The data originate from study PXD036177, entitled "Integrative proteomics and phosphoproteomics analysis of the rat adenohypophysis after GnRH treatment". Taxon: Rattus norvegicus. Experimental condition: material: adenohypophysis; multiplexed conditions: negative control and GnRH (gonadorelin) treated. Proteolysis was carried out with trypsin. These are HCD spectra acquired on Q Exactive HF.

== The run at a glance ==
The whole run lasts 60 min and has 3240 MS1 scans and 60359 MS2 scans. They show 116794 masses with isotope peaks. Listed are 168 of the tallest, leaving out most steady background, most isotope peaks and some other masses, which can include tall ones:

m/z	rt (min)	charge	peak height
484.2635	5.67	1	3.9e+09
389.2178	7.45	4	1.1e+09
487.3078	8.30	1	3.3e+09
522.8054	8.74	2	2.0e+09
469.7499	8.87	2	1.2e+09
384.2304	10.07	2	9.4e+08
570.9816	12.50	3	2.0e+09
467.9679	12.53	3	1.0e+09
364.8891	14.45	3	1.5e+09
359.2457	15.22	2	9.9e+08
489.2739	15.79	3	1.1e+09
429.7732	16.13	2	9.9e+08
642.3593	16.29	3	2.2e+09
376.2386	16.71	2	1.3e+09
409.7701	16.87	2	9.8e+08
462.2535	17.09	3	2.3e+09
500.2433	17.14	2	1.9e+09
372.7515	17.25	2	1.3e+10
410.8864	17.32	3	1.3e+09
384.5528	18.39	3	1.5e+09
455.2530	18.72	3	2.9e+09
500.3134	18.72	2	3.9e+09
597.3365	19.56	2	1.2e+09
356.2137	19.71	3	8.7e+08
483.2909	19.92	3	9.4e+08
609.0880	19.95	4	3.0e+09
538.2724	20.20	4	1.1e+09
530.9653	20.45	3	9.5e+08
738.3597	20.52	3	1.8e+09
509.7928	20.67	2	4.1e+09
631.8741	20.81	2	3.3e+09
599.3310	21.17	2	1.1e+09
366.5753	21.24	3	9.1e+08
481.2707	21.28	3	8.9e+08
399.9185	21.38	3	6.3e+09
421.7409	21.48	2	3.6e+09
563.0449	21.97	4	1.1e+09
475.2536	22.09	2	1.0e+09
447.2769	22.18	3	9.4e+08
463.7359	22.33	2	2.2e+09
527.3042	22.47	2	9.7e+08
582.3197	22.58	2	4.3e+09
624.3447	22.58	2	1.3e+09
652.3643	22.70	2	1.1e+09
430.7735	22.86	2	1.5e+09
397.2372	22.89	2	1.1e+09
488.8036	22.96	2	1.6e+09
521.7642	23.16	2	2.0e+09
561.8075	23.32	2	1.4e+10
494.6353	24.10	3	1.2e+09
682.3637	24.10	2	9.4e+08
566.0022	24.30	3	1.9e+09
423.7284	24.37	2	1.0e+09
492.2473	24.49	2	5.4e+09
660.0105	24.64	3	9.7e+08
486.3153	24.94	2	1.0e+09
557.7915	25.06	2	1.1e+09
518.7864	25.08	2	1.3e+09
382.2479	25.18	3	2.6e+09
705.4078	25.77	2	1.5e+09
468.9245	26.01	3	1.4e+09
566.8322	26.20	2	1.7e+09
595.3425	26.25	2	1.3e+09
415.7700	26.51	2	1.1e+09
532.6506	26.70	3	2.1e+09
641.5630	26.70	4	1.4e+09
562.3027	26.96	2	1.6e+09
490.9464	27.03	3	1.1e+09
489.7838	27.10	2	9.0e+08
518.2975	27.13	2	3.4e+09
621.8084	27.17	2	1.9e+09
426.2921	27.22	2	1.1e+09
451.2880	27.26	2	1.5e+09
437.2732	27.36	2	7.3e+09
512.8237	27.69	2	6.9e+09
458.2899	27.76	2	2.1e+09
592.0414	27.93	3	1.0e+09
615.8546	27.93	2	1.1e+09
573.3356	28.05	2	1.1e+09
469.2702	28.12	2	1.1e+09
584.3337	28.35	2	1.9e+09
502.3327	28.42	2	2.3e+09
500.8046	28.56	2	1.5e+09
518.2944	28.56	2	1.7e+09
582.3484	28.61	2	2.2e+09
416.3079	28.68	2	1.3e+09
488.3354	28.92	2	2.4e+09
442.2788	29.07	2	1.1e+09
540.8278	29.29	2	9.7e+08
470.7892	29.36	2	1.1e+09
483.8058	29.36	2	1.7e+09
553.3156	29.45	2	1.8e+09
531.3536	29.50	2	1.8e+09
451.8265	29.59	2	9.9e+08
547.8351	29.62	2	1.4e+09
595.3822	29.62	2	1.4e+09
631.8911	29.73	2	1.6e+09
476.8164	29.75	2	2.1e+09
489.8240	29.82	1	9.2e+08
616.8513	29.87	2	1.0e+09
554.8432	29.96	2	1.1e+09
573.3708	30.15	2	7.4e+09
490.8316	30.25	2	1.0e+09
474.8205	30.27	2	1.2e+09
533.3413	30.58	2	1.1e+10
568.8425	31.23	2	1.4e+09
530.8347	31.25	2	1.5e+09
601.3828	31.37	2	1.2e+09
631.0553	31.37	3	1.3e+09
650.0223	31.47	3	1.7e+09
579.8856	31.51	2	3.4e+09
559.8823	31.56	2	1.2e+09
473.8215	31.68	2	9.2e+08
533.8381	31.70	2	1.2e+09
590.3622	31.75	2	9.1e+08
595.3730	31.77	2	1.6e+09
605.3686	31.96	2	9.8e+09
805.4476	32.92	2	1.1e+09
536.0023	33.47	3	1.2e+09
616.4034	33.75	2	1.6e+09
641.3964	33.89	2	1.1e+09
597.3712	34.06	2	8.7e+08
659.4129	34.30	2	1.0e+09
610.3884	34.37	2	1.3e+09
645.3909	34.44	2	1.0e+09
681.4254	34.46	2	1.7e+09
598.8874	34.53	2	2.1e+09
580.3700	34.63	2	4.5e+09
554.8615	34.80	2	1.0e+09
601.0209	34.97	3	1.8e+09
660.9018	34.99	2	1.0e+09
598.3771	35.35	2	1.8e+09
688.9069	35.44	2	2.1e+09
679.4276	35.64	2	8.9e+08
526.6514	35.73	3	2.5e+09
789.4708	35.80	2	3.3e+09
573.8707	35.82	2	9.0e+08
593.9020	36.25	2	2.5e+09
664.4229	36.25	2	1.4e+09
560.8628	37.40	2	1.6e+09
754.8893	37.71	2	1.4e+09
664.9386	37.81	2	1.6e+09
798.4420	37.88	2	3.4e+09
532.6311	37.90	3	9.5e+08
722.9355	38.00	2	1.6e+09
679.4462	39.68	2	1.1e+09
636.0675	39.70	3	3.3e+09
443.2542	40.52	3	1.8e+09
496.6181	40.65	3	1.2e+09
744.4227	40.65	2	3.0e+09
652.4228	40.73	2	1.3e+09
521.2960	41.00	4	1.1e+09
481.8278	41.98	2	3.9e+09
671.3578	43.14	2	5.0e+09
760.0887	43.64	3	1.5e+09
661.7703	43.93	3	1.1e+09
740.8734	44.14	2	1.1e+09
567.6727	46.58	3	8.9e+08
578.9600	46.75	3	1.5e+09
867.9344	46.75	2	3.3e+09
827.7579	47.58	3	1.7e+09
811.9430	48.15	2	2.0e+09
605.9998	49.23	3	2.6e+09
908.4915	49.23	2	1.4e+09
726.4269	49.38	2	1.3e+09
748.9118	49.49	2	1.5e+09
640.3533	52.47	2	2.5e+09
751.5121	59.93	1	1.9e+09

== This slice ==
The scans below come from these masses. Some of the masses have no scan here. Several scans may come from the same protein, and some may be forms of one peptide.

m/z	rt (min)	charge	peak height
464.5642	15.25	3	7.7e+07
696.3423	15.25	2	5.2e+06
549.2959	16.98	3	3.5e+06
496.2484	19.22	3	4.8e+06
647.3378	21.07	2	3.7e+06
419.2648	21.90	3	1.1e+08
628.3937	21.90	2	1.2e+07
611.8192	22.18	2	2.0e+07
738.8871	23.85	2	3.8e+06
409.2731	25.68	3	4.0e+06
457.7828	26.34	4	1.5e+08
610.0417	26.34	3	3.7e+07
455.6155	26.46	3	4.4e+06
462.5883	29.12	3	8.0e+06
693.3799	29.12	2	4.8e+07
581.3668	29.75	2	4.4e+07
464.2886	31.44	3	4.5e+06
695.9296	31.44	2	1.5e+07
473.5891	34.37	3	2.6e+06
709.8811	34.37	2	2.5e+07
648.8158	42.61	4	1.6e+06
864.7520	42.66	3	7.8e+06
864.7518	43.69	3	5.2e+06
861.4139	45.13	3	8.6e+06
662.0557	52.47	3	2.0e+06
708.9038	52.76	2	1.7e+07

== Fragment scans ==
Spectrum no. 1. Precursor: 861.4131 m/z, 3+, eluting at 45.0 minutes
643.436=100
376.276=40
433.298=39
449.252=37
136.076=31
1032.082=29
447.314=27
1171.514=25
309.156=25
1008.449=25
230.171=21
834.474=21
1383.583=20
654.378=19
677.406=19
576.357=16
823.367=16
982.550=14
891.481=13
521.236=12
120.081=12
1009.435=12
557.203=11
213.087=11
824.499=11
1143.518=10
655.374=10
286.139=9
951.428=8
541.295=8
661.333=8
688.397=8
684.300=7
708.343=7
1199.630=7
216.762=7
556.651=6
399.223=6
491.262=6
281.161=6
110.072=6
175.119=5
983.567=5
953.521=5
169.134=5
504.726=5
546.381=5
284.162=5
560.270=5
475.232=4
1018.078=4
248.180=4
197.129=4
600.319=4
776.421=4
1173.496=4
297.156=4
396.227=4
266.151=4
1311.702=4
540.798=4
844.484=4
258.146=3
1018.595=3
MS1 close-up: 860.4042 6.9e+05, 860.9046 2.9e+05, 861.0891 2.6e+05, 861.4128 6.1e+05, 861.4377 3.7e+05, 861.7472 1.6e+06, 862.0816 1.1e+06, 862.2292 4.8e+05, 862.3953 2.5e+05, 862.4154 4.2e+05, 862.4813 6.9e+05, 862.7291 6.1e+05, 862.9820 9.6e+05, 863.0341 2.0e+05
Hits:
1) [TMT6plex]-DFSEDQGYPDPPNPC[Trioxidation]PLGK[TMT6plex] (90%)
Assignments: imm F (120.081); imm Y (136.076); int(PD) (213.087); tag ion (230.171); int(PPN) (309.156); y1 (376.276); y2 (433.298); int(PDPPN) (521.236); y3 (546.381); int(PPNPC[Trioxidation]) (557.203); y9(2+) (600.319); y4 (643.436); b4 (708.343); b5 (823.367); y6 (891.481); b6 (951.428); b7 (1008.449); a8 (1143.518); b8 (1171.514); y9 (1199.630); b10 (1383.583)

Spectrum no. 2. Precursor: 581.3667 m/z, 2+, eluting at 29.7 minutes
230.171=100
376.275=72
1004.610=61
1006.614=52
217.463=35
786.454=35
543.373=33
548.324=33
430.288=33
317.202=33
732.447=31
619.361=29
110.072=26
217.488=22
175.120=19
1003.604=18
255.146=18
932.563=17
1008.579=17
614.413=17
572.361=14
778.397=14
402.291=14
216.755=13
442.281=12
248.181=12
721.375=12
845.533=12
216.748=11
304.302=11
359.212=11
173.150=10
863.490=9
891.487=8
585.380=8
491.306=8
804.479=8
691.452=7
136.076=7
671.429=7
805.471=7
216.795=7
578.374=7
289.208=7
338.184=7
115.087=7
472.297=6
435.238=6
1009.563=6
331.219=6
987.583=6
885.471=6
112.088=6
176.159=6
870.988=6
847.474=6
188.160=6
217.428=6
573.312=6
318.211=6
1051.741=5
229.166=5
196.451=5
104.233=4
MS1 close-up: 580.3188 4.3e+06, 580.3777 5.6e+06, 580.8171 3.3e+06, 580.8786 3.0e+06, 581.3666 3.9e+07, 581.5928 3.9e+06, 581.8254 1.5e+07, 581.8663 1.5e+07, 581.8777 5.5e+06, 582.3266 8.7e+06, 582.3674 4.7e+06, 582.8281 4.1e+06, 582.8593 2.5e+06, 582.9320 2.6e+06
Hits:
1) [TMT6plex]-SILAGDK[TMT6plex] (99%)
Assignments: tag ion (230.171); a1 (289.208); b1 (317.202); y1 (376.275); a2 (402.291); b2 (430.288); y2 (491.306); b3 (543.373); y3 (548.324); precursor-18(2+) (572.361); b4 (614.413); y4 (619.361); b5 (671.429); y5 (732.447); b6 (786.454); y6 (845.533)

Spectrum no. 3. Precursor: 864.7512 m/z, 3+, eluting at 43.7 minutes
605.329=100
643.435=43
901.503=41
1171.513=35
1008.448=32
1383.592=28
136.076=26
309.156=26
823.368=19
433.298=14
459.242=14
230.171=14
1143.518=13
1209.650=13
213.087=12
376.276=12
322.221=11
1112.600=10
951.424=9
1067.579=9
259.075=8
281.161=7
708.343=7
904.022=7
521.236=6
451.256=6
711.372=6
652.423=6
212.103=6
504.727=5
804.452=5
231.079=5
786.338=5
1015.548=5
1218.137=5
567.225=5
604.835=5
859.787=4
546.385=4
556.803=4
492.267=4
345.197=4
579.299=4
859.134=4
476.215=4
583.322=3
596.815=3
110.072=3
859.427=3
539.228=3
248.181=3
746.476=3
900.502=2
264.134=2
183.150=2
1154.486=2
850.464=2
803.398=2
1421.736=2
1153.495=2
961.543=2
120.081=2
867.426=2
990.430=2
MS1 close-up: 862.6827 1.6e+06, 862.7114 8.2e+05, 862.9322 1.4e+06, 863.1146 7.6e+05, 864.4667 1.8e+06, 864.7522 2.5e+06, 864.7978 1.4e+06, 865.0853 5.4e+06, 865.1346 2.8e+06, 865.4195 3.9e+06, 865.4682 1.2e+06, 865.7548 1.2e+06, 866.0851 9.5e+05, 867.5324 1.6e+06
Hits: unidentified

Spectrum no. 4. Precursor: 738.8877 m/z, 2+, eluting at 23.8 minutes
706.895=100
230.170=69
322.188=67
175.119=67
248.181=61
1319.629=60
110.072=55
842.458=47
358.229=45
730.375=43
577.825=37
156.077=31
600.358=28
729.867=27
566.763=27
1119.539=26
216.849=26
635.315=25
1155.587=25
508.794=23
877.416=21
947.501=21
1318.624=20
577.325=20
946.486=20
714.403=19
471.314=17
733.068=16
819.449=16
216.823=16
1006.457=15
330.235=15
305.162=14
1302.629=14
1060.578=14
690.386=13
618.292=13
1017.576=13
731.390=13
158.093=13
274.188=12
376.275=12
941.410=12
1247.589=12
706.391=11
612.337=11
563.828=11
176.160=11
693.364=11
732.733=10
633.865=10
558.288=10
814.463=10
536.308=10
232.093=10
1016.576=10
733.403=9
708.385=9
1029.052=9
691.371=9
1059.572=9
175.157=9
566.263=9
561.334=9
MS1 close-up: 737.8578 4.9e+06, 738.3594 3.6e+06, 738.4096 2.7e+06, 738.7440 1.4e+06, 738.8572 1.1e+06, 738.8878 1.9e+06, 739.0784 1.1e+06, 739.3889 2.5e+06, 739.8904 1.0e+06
Hits:
1) [TMT6plex]-QLENQPSEFR (99%)
Assignments: y1-17 (158.093); y1 (175.119); tag ion (230.170); y2-17 (305.162); y2 (322.188); a1 (330.235); b1 (358.229); b2 (471.314); b3 (600.358); y5-17 (618.292); y5 (635.315); b4 (714.403); precursor-17(2+) (730.375); a5 (814.463); b5 (842.458); y7 (877.416); y8 (1006.457); y9 (1119.539); b8 (1155.587)

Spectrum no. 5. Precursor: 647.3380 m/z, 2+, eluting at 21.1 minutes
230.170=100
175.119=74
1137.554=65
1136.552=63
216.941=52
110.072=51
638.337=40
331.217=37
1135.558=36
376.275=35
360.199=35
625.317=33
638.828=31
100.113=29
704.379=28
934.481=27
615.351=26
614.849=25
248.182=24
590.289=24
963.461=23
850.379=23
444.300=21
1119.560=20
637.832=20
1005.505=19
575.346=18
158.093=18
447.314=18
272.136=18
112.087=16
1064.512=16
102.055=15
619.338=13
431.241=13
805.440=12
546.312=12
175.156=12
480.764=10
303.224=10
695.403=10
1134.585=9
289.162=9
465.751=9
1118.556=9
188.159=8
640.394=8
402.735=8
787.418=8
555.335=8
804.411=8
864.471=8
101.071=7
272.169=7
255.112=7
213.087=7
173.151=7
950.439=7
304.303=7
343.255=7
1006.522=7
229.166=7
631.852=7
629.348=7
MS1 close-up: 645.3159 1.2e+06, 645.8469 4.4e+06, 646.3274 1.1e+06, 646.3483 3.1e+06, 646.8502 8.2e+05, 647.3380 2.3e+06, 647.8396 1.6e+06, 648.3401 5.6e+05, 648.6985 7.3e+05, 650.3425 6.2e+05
Hits:
1) [TMT6plex]-TIMETEANR (99%)
Assignments: imm E (102.055); imm R-17 (112.087); y1-17 (158.093); y1 (175.119); tag ion (230.170); y2-17 (272.136); y2 (289.162); a1 (303.224); b1 (331.217); y3 (360.199); b2 (444.300); b3 (575.346); y5 (590.289); precursor-18(2+) (638.337); precursor-17(2+) (638.828); b4 (704.379); b5-18 (787.418); b5 (805.440); y7 (850.379); b6 (934.481); y8 (963.461); b7 (1005.505); b8 (1119.560)

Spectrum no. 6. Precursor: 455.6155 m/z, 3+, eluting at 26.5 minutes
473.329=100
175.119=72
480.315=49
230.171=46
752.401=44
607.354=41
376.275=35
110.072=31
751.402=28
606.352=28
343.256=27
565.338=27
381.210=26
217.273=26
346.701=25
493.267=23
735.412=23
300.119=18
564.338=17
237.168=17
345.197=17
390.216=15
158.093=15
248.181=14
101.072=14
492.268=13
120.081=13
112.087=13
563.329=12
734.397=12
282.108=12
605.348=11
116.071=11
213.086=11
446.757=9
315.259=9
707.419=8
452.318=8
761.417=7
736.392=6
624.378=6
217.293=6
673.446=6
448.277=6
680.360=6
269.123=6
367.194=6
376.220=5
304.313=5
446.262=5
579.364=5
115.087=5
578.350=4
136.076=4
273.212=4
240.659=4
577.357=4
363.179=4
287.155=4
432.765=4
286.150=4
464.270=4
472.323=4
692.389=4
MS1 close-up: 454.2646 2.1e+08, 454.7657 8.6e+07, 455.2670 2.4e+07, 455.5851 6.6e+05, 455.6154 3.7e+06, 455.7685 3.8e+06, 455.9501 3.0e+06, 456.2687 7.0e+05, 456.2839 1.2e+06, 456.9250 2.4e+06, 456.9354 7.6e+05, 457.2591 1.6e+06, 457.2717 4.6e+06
Hits:
1) [TMT6plex]-IHPDSLPK[TMT6plex] (99%)
Assignments: imm H (110.072); tag ion (230.171); y2(2+) (237.168); b2(2+) (240.659); int(PDS-18) (282.108); int(PDS) (300.119); a1 (315.259); b1 (343.256); b4(2+) (346.701); y1 (376.275); b5-18(2+) (381.210); b5(2+) (390.216); b6(2+) (446.757); a2 (452.318); y2 (473.329); b2 (480.315); y4 (673.446); b4 (692.389); b5-18 (761.417)

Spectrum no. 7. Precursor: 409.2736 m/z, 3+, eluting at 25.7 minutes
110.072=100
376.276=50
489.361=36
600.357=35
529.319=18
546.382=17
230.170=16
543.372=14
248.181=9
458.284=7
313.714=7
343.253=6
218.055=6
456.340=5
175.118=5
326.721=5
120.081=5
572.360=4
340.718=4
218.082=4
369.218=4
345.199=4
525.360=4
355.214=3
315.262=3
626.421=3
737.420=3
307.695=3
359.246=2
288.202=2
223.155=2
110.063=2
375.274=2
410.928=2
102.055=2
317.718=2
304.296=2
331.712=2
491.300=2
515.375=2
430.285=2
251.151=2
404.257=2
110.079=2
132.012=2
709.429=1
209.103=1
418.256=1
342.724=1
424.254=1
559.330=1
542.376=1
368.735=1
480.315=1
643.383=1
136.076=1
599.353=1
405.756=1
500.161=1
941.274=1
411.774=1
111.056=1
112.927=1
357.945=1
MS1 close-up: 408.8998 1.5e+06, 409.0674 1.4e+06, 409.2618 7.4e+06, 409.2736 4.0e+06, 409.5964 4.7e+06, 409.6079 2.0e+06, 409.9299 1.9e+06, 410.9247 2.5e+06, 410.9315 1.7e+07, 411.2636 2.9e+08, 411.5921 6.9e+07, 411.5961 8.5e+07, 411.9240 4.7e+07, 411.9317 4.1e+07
Hits:
1) [TMT6plex]-IISHGIK[TMT6plex] (95%)
Assignments: imm H (110.072); tag ion (230.170); a1 (315.262); b4-18(2+) (331.712); b4(2+) (340.718); b1 (343.253); y1-17 (359.246); y1 (376.276); b2 (456.340); y2 (489.361); a3 (515.375); b3-18 (525.360); b3 (543.372); y3 (546.382)

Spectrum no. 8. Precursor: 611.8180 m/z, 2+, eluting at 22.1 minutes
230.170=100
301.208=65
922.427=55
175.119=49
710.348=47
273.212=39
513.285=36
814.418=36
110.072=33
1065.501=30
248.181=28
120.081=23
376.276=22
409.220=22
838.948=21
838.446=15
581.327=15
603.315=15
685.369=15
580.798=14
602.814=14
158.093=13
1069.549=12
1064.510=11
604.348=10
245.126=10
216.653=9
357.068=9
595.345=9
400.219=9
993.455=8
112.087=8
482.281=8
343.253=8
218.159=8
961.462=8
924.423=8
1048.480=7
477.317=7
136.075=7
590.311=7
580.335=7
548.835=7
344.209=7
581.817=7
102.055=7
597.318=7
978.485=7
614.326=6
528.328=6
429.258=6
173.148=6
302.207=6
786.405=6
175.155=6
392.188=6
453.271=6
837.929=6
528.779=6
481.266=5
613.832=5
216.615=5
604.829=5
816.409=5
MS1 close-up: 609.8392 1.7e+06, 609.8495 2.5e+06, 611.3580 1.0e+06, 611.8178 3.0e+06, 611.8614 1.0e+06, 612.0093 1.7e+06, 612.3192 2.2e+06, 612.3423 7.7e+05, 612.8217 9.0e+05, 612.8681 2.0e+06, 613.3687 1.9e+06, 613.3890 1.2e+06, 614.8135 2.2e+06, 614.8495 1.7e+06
Hits:
1) [TMT6plex]-APDTAEFSR (99%)
Assignments: imm E (102.055); imm R-17 (112.087); imm F (120.081); y1-17 (158.093); y1 (175.119); tag ion (230.170); y2-17 (245.126); a1 (273.212); b1 (301.208); y3 (409.220); b3 (513.285); precursor-18(2+) (602.814); precursor-18(2+) iso1 (603.315); b5 (685.369); y6 (710.348); b6 (814.418); y8 (922.427)

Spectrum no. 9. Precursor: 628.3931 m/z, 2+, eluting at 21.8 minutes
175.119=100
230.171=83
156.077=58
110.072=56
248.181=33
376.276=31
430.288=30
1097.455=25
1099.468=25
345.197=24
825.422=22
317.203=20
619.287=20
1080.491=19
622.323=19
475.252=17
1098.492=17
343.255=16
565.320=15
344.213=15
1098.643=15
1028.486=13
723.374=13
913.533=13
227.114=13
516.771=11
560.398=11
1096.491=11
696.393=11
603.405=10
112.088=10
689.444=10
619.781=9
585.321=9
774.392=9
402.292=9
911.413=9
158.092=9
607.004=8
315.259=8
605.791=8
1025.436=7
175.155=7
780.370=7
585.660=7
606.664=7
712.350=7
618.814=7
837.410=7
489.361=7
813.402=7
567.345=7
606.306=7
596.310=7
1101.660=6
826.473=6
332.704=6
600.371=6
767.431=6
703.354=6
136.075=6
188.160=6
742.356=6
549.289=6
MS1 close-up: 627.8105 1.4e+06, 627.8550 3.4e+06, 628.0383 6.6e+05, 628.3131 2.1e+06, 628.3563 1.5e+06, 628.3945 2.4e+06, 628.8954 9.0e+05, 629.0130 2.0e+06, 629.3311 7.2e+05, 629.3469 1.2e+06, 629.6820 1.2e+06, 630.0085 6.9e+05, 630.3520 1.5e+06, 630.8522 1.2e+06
Hits:
1) [TMT6plex]-LSHEALK[TMT6plex] (99%)
Assignments: imm H (110.072); tag ion (230.171); a1 (315.259); b1 (343.255); y1 (376.276); a2 (402.292); b2 (430.288); y2 (489.361); y3 (560.398); b3 (567.345); y4 (689.444); b4 (696.393); b5 (767.431); y6 (913.533)

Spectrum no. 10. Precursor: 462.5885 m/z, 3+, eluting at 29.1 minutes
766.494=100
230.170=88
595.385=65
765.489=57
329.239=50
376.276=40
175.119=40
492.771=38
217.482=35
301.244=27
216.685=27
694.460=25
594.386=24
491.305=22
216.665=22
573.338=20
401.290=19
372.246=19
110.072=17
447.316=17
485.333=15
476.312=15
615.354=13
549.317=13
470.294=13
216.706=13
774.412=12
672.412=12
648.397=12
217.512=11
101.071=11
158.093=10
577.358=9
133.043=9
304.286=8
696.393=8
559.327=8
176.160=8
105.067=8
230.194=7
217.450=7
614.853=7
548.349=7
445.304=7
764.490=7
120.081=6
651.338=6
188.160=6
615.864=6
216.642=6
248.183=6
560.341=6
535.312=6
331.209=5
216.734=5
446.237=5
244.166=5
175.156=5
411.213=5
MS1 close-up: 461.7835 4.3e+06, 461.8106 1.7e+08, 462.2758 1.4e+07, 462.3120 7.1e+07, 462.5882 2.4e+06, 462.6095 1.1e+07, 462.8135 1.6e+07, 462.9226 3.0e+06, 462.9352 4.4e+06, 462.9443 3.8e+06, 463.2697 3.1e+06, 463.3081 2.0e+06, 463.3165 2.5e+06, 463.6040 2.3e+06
Hits:
1) [TMT6plex]-VFTASC[Carbamidomethyl]DK[TMT6plex] (99%)
Assignments: imm F (120.081); imm C(cam) (133.043); tag ion (230.170); a1 (301.244); b1 (329.239); y1 (376.276); b2 (476.312); y2 (491.305); b3 (577.358); b4 (648.397); y3 (651.338)

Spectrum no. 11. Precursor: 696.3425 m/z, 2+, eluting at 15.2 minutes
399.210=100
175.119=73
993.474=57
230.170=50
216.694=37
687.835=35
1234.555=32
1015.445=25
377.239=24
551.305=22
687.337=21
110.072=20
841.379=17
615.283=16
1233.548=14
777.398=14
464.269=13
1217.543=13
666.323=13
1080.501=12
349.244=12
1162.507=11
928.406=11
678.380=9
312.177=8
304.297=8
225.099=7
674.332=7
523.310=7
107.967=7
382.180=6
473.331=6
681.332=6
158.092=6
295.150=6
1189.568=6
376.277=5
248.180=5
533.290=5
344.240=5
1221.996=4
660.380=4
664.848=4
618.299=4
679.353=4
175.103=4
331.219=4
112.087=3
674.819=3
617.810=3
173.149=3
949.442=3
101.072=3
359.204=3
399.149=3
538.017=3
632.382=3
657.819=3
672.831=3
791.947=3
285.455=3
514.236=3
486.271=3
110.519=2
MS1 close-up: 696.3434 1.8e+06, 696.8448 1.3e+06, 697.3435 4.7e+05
Hits:
1) [TMT6plex]-FSSPETDSHR (99%)
Assignments: imm H (110.072); imm R-17 (112.087); y1-17 (158.092); y1 (175.119); int(SH) (225.099); tag ion (230.170); y2-17 (295.150); y2 (312.177); a1 (349.244); b1 (377.239); y3-17 (382.180); y3 (399.210); b2 (464.269); y4 (514.236); a3 (523.310); b3-18 (533.290); b3 (551.305); y5 (615.283); precursor-18(2+) (687.337); precursor-17(2+) (687.835); b5 (777.398); y7 (841.379); y8 (928.406); b7 (993.474); y9 (1015.445); b8 (1080.501)

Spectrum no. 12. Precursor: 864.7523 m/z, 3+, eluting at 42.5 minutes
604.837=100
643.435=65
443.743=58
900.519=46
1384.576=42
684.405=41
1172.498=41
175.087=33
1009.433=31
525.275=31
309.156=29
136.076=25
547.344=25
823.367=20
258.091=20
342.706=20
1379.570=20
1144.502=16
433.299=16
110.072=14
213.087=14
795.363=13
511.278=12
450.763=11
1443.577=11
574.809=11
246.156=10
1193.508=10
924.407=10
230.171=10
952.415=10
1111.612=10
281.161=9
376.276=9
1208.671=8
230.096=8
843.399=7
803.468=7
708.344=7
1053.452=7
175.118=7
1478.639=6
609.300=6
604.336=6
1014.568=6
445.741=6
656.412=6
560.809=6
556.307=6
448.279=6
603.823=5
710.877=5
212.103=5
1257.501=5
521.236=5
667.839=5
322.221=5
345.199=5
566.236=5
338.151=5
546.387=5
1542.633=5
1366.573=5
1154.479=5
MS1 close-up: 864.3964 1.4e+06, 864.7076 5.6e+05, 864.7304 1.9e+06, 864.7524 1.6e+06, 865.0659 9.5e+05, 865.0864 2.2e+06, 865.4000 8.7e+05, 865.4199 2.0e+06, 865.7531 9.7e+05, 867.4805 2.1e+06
Relative to scan 1, the neutral mass is about 10.02 Da heavier. Shared peaks include that scan's b4, b5, y1, y2, y3 and y4.
Hits:
1) [TMT6plex]-DFSEDQ[Deamidated]GYPDPPNPC[Carbamidomethyl]PLGK[TMT6plex] (99%)
Assignments: imm Y (136.076); int(PN) (212.103); int(PD) (213.087); int(PC[Carbamidomethyl]-28) (230.096); tag ion (230.171); int(PC[Carbamidomethyl]) (258.091); int(PPN) (309.156); y4(2+) (322.221); b1 (345.199); y1 (376.276); y2 (433.299); y6(2+) (450.763); int(PDPPN) (521.236); y3 (546.387); y8(2+) (556.307); y9(2+) (604.837); y4 (643.435); b4 (708.344); y11(2+) (710.877); y5 (803.468); b5 (823.367); y6 (900.519); b6 (952.415); b7 (1009.433); y7 (1014.568); y8 (1111.612); a8 (1144.502); b8-18 (1154.479); b8 (1172.498); y9 (1208.671); b10-18 (1366.573); b10 (1384.576)

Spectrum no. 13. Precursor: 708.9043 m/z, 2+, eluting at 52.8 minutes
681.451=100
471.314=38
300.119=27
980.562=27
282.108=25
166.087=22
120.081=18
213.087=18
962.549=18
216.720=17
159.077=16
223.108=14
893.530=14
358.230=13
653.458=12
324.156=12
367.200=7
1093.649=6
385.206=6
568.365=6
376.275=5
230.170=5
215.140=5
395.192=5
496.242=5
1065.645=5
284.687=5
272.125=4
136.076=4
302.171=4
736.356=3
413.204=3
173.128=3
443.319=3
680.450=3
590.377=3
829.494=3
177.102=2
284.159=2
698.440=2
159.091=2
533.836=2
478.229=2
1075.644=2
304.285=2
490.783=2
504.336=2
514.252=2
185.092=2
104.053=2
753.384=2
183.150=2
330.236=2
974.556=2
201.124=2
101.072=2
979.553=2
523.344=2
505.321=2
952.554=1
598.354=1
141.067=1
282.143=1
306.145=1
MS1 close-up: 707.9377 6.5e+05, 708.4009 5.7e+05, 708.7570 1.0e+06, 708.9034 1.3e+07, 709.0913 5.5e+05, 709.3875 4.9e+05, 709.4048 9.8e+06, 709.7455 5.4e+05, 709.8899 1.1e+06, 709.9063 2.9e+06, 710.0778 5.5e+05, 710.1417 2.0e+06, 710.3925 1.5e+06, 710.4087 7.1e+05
Hits:
1) [TMT6plex]-QLPLPDSITGF (99%)
Assignments: imm Q (101.072); imm F (120.081); int(TG-18) (141.067); int(TG) (159.077); y1 (166.087); int(SI-28) (173.128); int(PD-28) (185.092); int(SI) (201.124); int(PD) (213.087); int(IT) (215.140); y2 (223.108); tag ion (230.170); int(PDS-18) (282.108); int(SIT-18) (284.159); int(PDS) (300.119); int(SIT) (302.171); y3-18 (306.145); y3 (324.156); a1 (330.236); b1 (358.230); int(LPDS) (413.204); a2 (443.319); b2 (471.314); int(PDSIT) (514.252); b3 (568.365); a4 (653.458); b4 (681.451); y7 (736.356); b6 (893.530); b7-18 (962.549); b7 (980.562); b8-18 (1075.644); b8 (1093.649)

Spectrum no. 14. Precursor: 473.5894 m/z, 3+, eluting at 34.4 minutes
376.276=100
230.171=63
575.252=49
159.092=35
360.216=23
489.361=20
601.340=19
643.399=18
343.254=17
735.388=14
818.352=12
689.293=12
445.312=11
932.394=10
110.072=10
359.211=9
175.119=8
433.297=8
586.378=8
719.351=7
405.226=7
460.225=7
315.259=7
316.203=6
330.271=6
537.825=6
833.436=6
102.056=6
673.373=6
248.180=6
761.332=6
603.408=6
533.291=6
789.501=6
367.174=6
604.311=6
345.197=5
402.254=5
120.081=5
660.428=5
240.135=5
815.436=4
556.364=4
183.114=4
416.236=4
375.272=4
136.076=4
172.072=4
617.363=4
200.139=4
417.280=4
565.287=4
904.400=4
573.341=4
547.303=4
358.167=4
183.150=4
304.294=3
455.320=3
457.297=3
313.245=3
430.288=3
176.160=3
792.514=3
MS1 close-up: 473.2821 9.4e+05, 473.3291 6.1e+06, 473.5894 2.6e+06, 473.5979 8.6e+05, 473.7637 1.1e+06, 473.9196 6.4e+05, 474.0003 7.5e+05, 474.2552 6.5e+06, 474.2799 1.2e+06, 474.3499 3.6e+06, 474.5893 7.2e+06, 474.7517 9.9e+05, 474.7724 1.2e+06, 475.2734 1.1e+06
Hits:
1) [TMT6plex]-IEEVDAQMVR (90%)
Assignments: imm E (102.056); y1 (175.119); tag ion (230.171); a1 (315.259); b1 (343.254); y3 (405.226); y4 (533.291); a3 (573.341); b3 (601.340); y6 (719.351); b5 (815.436)
Another precursor seems to contribute: [TMT6plex]-DDDWGNIK[TMT6plex], 3+, precursor 474.26. Ions: y1 (376.276); b2 (460.225); y2 (489.361); b3 (575.252); y3 (603.408); y4 (660.428); b4 (761.332); b5 (818.352); b6 (932.394)

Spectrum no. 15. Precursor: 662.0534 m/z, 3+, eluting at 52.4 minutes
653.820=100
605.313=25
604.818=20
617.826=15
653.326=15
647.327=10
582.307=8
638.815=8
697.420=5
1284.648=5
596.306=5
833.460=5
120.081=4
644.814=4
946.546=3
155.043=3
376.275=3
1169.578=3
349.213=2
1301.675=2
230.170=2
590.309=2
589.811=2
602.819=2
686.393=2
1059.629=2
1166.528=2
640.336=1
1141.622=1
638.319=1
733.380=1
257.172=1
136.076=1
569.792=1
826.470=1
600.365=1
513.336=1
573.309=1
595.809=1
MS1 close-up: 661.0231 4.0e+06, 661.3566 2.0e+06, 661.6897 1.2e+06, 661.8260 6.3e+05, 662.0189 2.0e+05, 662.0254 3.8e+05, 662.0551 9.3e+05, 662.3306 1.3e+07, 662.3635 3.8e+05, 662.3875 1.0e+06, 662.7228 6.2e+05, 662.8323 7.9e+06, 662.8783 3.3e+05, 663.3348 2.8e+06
Hits:
1) [TMT6plex]-LDDLFILVEPSHK[TMT6plex] (90%)
Assignments: imm F (120.081); tag ion (230.170); y2(2+) (257.172); y4(2+) (349.213); y1 (376.275); y2 (513.336); b3 (573.309); y3 (600.365); b4 (686.393); y4 (697.420); y5 (826.470); b5 (833.460); b6 (946.546); b7 (1059.629)

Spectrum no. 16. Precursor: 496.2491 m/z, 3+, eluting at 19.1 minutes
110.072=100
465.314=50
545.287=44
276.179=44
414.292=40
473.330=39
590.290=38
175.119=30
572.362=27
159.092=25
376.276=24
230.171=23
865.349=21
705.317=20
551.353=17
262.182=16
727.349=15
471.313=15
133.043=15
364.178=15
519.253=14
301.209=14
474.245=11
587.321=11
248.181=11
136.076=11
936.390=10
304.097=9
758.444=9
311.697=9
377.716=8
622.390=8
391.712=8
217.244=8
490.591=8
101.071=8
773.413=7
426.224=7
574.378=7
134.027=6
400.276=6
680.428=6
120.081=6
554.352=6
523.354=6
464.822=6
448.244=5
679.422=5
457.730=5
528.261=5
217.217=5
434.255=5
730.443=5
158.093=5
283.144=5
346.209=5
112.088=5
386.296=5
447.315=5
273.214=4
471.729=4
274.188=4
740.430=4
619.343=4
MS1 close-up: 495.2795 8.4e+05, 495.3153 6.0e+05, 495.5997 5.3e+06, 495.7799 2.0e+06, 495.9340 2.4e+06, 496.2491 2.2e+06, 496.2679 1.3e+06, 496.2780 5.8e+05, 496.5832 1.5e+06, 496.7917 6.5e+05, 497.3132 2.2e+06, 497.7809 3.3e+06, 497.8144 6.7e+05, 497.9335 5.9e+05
Hits:
1) [TMT6plex]-ALHAC[Carbamidomethyl]C[Carbamidomethyl]PIC[Carbamidomethyl]R (99%)
Assignments: imm H (110.072); imm R-17 (112.088); imm C(cam) (133.043); y1-17 (158.093); y1 (175.119); tag ion (230.171); a1 (273.214); b3(2+) (276.179); b1 (301.209); b4(2+) (311.697); a2 (386.296); b5(2+) (391.712); b2 (414.292); b6(2+) (471.729); a3 (523.354); y4-17 (528.261); y4 (545.287); b3 (551.353); b4 (622.390); y5 (705.317); y6 (865.349); y7 (936.390)
Another precursor seems to contribute: [TMT6plex]-AVATWHANTER, 3+, precursor 495.60. Ions: b2 (400.276); b3 (471.313); y4 (519.253); b4 (572.362); y5 (590.290); y6 (727.349); b5 (758.444)

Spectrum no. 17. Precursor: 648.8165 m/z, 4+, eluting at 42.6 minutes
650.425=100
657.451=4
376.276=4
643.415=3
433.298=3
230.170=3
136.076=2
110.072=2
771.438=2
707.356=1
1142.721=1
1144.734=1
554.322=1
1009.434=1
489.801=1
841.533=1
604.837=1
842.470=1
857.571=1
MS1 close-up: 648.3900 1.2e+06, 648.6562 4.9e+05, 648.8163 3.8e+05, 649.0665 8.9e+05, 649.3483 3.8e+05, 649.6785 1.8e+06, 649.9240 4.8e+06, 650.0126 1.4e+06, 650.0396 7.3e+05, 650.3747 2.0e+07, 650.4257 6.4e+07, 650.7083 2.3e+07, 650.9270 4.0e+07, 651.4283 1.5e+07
The same neutral mass as scan 12, in a different charge state and at about the same time. The peaks in common include scan 12's b7, y1, y2 and y9(2+).
Hits:
1) [TMT6plex]-DFSEDQ[Deamidated]GYPDPPNPC[Carbamidomethyl]PLGK[TMT6plex] (50%)
2) something unlisted (50%)
Assignments: imm Y (136.076); tag ion (230.170); y1 (376.276); y2 (433.298); y9(2+) (604.837); b7 (1009.434)

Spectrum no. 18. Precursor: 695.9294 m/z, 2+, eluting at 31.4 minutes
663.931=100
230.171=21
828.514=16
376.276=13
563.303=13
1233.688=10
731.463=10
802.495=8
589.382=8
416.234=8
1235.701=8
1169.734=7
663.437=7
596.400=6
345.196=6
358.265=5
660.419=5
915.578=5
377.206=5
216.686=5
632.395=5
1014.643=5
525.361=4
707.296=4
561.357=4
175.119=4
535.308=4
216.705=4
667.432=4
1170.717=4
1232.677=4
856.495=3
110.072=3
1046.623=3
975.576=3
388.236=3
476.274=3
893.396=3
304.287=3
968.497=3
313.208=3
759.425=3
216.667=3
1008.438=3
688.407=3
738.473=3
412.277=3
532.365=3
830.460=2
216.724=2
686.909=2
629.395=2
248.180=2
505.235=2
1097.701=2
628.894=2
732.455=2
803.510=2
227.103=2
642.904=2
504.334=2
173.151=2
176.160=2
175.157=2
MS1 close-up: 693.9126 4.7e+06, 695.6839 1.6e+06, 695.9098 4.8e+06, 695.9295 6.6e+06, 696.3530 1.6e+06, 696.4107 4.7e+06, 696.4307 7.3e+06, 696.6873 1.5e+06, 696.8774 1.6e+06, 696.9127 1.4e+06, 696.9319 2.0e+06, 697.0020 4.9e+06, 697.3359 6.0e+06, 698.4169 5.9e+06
Hits:
1) [TMT6plex]-M[Oxidation]VLAAAGGVK[TMT6plex] (99%)
Assignments: tag ion (230.171); y1-18 (358.265); y1 (376.276); b1 (377.206); b2-64 (412.277); b2 (476.274); b3-64 (525.361); y3 (532.365); a3 (561.357); y4 (589.382); y5 (660.419); precursor-64(2+) (663.931); b5-64 (667.432); y6 (731.463); b6-64 (738.473); y7 (802.495); y8 (915.578); y9 (1014.643)
Another precursor seems to contribute: [TMT6plex]-DAFPVAGQK[TMT6plex], 2+, precursor 695.91. Ions: b2 (416.234); y2 (504.334); b3 (563.303); y4 (632.395); b5 (759.425); y6 (828.514); b6 (830.460); y7 (975.576); y8 (1046.623)

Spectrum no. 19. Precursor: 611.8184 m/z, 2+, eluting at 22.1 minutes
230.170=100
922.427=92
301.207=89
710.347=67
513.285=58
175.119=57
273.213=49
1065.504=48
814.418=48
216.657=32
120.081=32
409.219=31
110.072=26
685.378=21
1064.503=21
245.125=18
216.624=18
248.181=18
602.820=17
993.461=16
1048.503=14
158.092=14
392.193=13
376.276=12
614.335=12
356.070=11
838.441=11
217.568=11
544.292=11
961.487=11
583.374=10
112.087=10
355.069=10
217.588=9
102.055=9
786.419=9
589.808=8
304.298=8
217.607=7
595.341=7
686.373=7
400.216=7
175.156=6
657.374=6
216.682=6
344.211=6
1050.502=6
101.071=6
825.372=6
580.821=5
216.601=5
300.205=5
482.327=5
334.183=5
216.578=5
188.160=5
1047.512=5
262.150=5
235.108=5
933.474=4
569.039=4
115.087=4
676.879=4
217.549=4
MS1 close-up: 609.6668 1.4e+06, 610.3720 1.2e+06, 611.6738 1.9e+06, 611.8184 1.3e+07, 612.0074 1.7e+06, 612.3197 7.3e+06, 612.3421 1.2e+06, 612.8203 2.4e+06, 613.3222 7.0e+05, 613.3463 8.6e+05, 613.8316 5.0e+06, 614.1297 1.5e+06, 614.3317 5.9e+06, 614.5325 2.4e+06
Same precursor as scan 8 and at about the same time. The peaks in common include scan 8's b1, b3, b5, b6, y1, y3, y6 and y8.
Hits:
1) [TMT6plex]-APDTAEFSR (99%)
Assignments: imm E (102.055); imm R-17 (112.087); imm F (120.081); y1-17 (158.092); y1 (175.119); tag ion (230.170); int(FS) (235.108); y2-17 (245.125); y2 (262.150); a1 (273.213); b1 (301.207); y3-17 (392.193); y3 (409.219); b3 (513.285); precursor-18(2+) (602.820); b4 (614.335); a5 (657.374); b5 (685.378); y6 (710.347); a6 (786.419); b6 (814.418); y7 (825.372); y8 (922.427); b7 (961.487); b8 (1048.503)

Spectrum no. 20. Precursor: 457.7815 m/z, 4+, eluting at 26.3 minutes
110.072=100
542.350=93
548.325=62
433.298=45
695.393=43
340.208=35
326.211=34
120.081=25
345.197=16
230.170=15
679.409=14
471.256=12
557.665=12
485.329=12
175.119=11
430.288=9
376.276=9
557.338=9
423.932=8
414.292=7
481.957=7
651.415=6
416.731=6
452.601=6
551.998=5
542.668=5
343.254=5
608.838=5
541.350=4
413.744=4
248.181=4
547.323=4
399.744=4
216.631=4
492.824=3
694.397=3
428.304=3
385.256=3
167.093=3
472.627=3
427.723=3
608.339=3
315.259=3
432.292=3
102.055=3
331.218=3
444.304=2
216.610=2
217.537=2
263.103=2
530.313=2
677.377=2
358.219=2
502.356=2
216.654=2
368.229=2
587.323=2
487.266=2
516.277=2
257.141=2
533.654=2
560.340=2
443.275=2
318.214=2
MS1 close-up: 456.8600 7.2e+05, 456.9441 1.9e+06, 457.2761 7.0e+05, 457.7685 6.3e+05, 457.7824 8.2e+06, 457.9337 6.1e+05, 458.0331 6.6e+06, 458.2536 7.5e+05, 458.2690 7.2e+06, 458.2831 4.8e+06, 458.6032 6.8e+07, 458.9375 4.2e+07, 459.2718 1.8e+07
Hits:
1) [TMT6plex]-TLDREELK[TMT6plex]PIR (90%)
Assignments: imm E (102.055); y1 (175.119); tag ion (230.170); b1 (331.218); b4(2+) (358.219); y3-17 (368.229); y3 (385.256); y8(3+) (423.932); y5(2+) (428.304); b2 (444.304); b8(3+) (481.957); b6(2+) (487.266); y6(2+) (492.824); b10(3+) (551.998)
Another precursor seems to contribute: [TMT6plex]-LAAGHFDGK[TMT6plex], 3+, precursor 458.60. Ions: y1 (376.276); b2 (414.292); y2 (433.298); b3 (485.329); b4 (542.350); y3 (548.325); b5 (679.409); y4 (695.393)

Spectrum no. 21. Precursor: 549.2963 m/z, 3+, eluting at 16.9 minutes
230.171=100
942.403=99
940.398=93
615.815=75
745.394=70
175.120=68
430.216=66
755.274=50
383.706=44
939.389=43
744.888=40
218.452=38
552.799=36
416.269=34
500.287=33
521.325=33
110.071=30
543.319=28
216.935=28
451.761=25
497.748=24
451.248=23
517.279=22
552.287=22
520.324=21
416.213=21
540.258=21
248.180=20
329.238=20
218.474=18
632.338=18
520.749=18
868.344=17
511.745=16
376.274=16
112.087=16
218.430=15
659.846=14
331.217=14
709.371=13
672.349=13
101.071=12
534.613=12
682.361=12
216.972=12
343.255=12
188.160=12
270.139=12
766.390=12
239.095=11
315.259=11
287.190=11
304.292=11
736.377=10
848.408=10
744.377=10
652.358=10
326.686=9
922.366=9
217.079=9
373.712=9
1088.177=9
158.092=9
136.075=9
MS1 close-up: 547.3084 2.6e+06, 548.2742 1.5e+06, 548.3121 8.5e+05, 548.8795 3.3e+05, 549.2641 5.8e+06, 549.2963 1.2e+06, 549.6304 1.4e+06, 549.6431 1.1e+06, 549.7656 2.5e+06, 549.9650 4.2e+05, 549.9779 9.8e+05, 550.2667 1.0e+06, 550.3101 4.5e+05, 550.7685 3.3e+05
Hits:
1) [TMT6plex]-TPDRVSETDIQR (98%)
Assignments: imm Q (101.071); imm R-17 (112.087); y1-17 (158.092); y1 (175.120); tag ion (230.171); b1 (331.217); y3 (416.269); y9(2+) (552.287); b9(2+) (615.815); y5 (632.338); b10(2+) (672.349); b4-17 (682.361); b11(2+) (736.377); y7 (848.408)

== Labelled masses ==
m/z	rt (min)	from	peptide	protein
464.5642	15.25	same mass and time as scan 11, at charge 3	[TMT6plex]-FSSPETDSHR	Cpt1a
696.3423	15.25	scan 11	[TMT6plex]-FSSPETDSHR	Cpt1a
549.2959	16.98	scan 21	[TMT6plex]-TPDRVSETDIQR	Scg5
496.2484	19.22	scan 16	[TMT6plex]-ALHAC[Carbamidomethyl]C[Carbamidomethyl]PIC[Carbamidomethyl]R	Neurl1
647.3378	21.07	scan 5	[TMT6plex]-TIMETEANR	Ibtk
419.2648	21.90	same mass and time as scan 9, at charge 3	[TMT6plex]-LSHEALK[TMT6plex]	Cpt1a
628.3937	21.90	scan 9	[TMT6plex]-LSHEALK[TMT6plex]	Cpt1a
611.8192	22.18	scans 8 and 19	[TMT6plex]-APDTAEFSR	Scg5
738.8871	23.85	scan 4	[TMT6plex]-QLENQPSEFR	Rae1
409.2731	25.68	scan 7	[TMT6plex]-IISHGIK[TMT6plex]	Ibtk
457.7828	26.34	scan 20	[TMT6plex]-TLDREELK[TMT6plex]PIR	Cpt1a
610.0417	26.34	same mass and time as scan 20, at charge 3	[TMT6plex]-TLDREELK[TMT6plex]PIR	Cpt1a
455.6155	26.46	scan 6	[TMT6plex]-IHPDSLPK[TMT6plex]	Neurl1
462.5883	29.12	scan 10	[TMT6plex]-VFTASC[Carbamidomethyl]DK[TMT6plex]	Rae1
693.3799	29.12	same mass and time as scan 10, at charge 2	[TMT6plex]-VFTASC[Carbamidomethyl]DK[TMT6plex]	Rae1
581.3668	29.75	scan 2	[TMT6plex]-SILAGDK[TMT6plex]	Pak1
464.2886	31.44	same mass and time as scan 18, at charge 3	[TMT6plex]-M[Oxidation]VLAAAGGVK[TMT6plex]	Uqcrc1
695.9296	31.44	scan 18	[TMT6plex]-M[Oxidation]VLAAAGGVK[TMT6plex]	Uqcrc1
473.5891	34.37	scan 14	[TMT6plex]-IEEVDAQMVR	Uqcrc1
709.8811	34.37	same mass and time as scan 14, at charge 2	[TMT6plex]-IEEVDAQMVR	Uqcrc1
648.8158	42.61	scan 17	[TMT6plex]-DFSEDQ[Deamidated]GYPDPPNPC[Carbamidomethyl]PLGK[TMT6plex] (uncertain)	Scg5, if the peptide is right
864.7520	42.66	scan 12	[TMT6plex]-DFSEDQ[Deamidated]GYPDPPNPC[Carbamidomethyl]PLGK[TMT6plex]	Scg5
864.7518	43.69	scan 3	unknown	-
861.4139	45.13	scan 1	[TMT6plex]-DFSEDQGYPDPPNPC[Trioxidation]PLGK[TMT6plex]	Scg5
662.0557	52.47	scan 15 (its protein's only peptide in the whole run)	[TMT6plex]-LDDLFILVEPSHK[TMT6plex]	Plxna2 (rests on one peptide)
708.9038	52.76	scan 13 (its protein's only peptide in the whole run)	[TMT6plex]-QLPLPDSITGF	Cisd2 (rests on one peptide)

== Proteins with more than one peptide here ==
- Scans 1, 8, 12, 19 and 21: 3 peptides of Neuroendocrine protein 7B2 (Scg5, P27682). These scans cover residues 29-40, 104-122 and 132-140 of its 210 residues. Scan 17 may belong here too.
- Scans 4 and 10: 2 peptides of mRNA export factor (Rae1, Q3SWS8). These scans cover residues 101-108 and 196-205 of its 368 residues.
- Scans 5 and 7: 2 peptides of Inhibitor of Bruton tyrosine kinase (Ibtk, A0A8I5ZUJ7). These scans cover residues 1124-1132 and 1146-1152 of its 1352 residues.
- Scans 6 and 16: 2 peptides of E3 ubiquitin-protein ligase NEURL1 (Neurl1, A0A8I5ZN22). These scans cover residues 133-140 and 552-561 of its 574 residues.
- Scans 9, 11 and 20: 3 peptides of Carnitine O-palmitoyltransferase 1, liver isoform (Cpt1a, P32198). These scans cover residues 23-29, 285-295 and 740-749 of its 773 residues.
- Scans 14 and 18: 2 peptides of Cytochrome b-c1 complex subunit 1, mitochondrial (Uqcrc1, Q68FY0). These scans cover residues 229-238 and 433-442 of its 480 residues.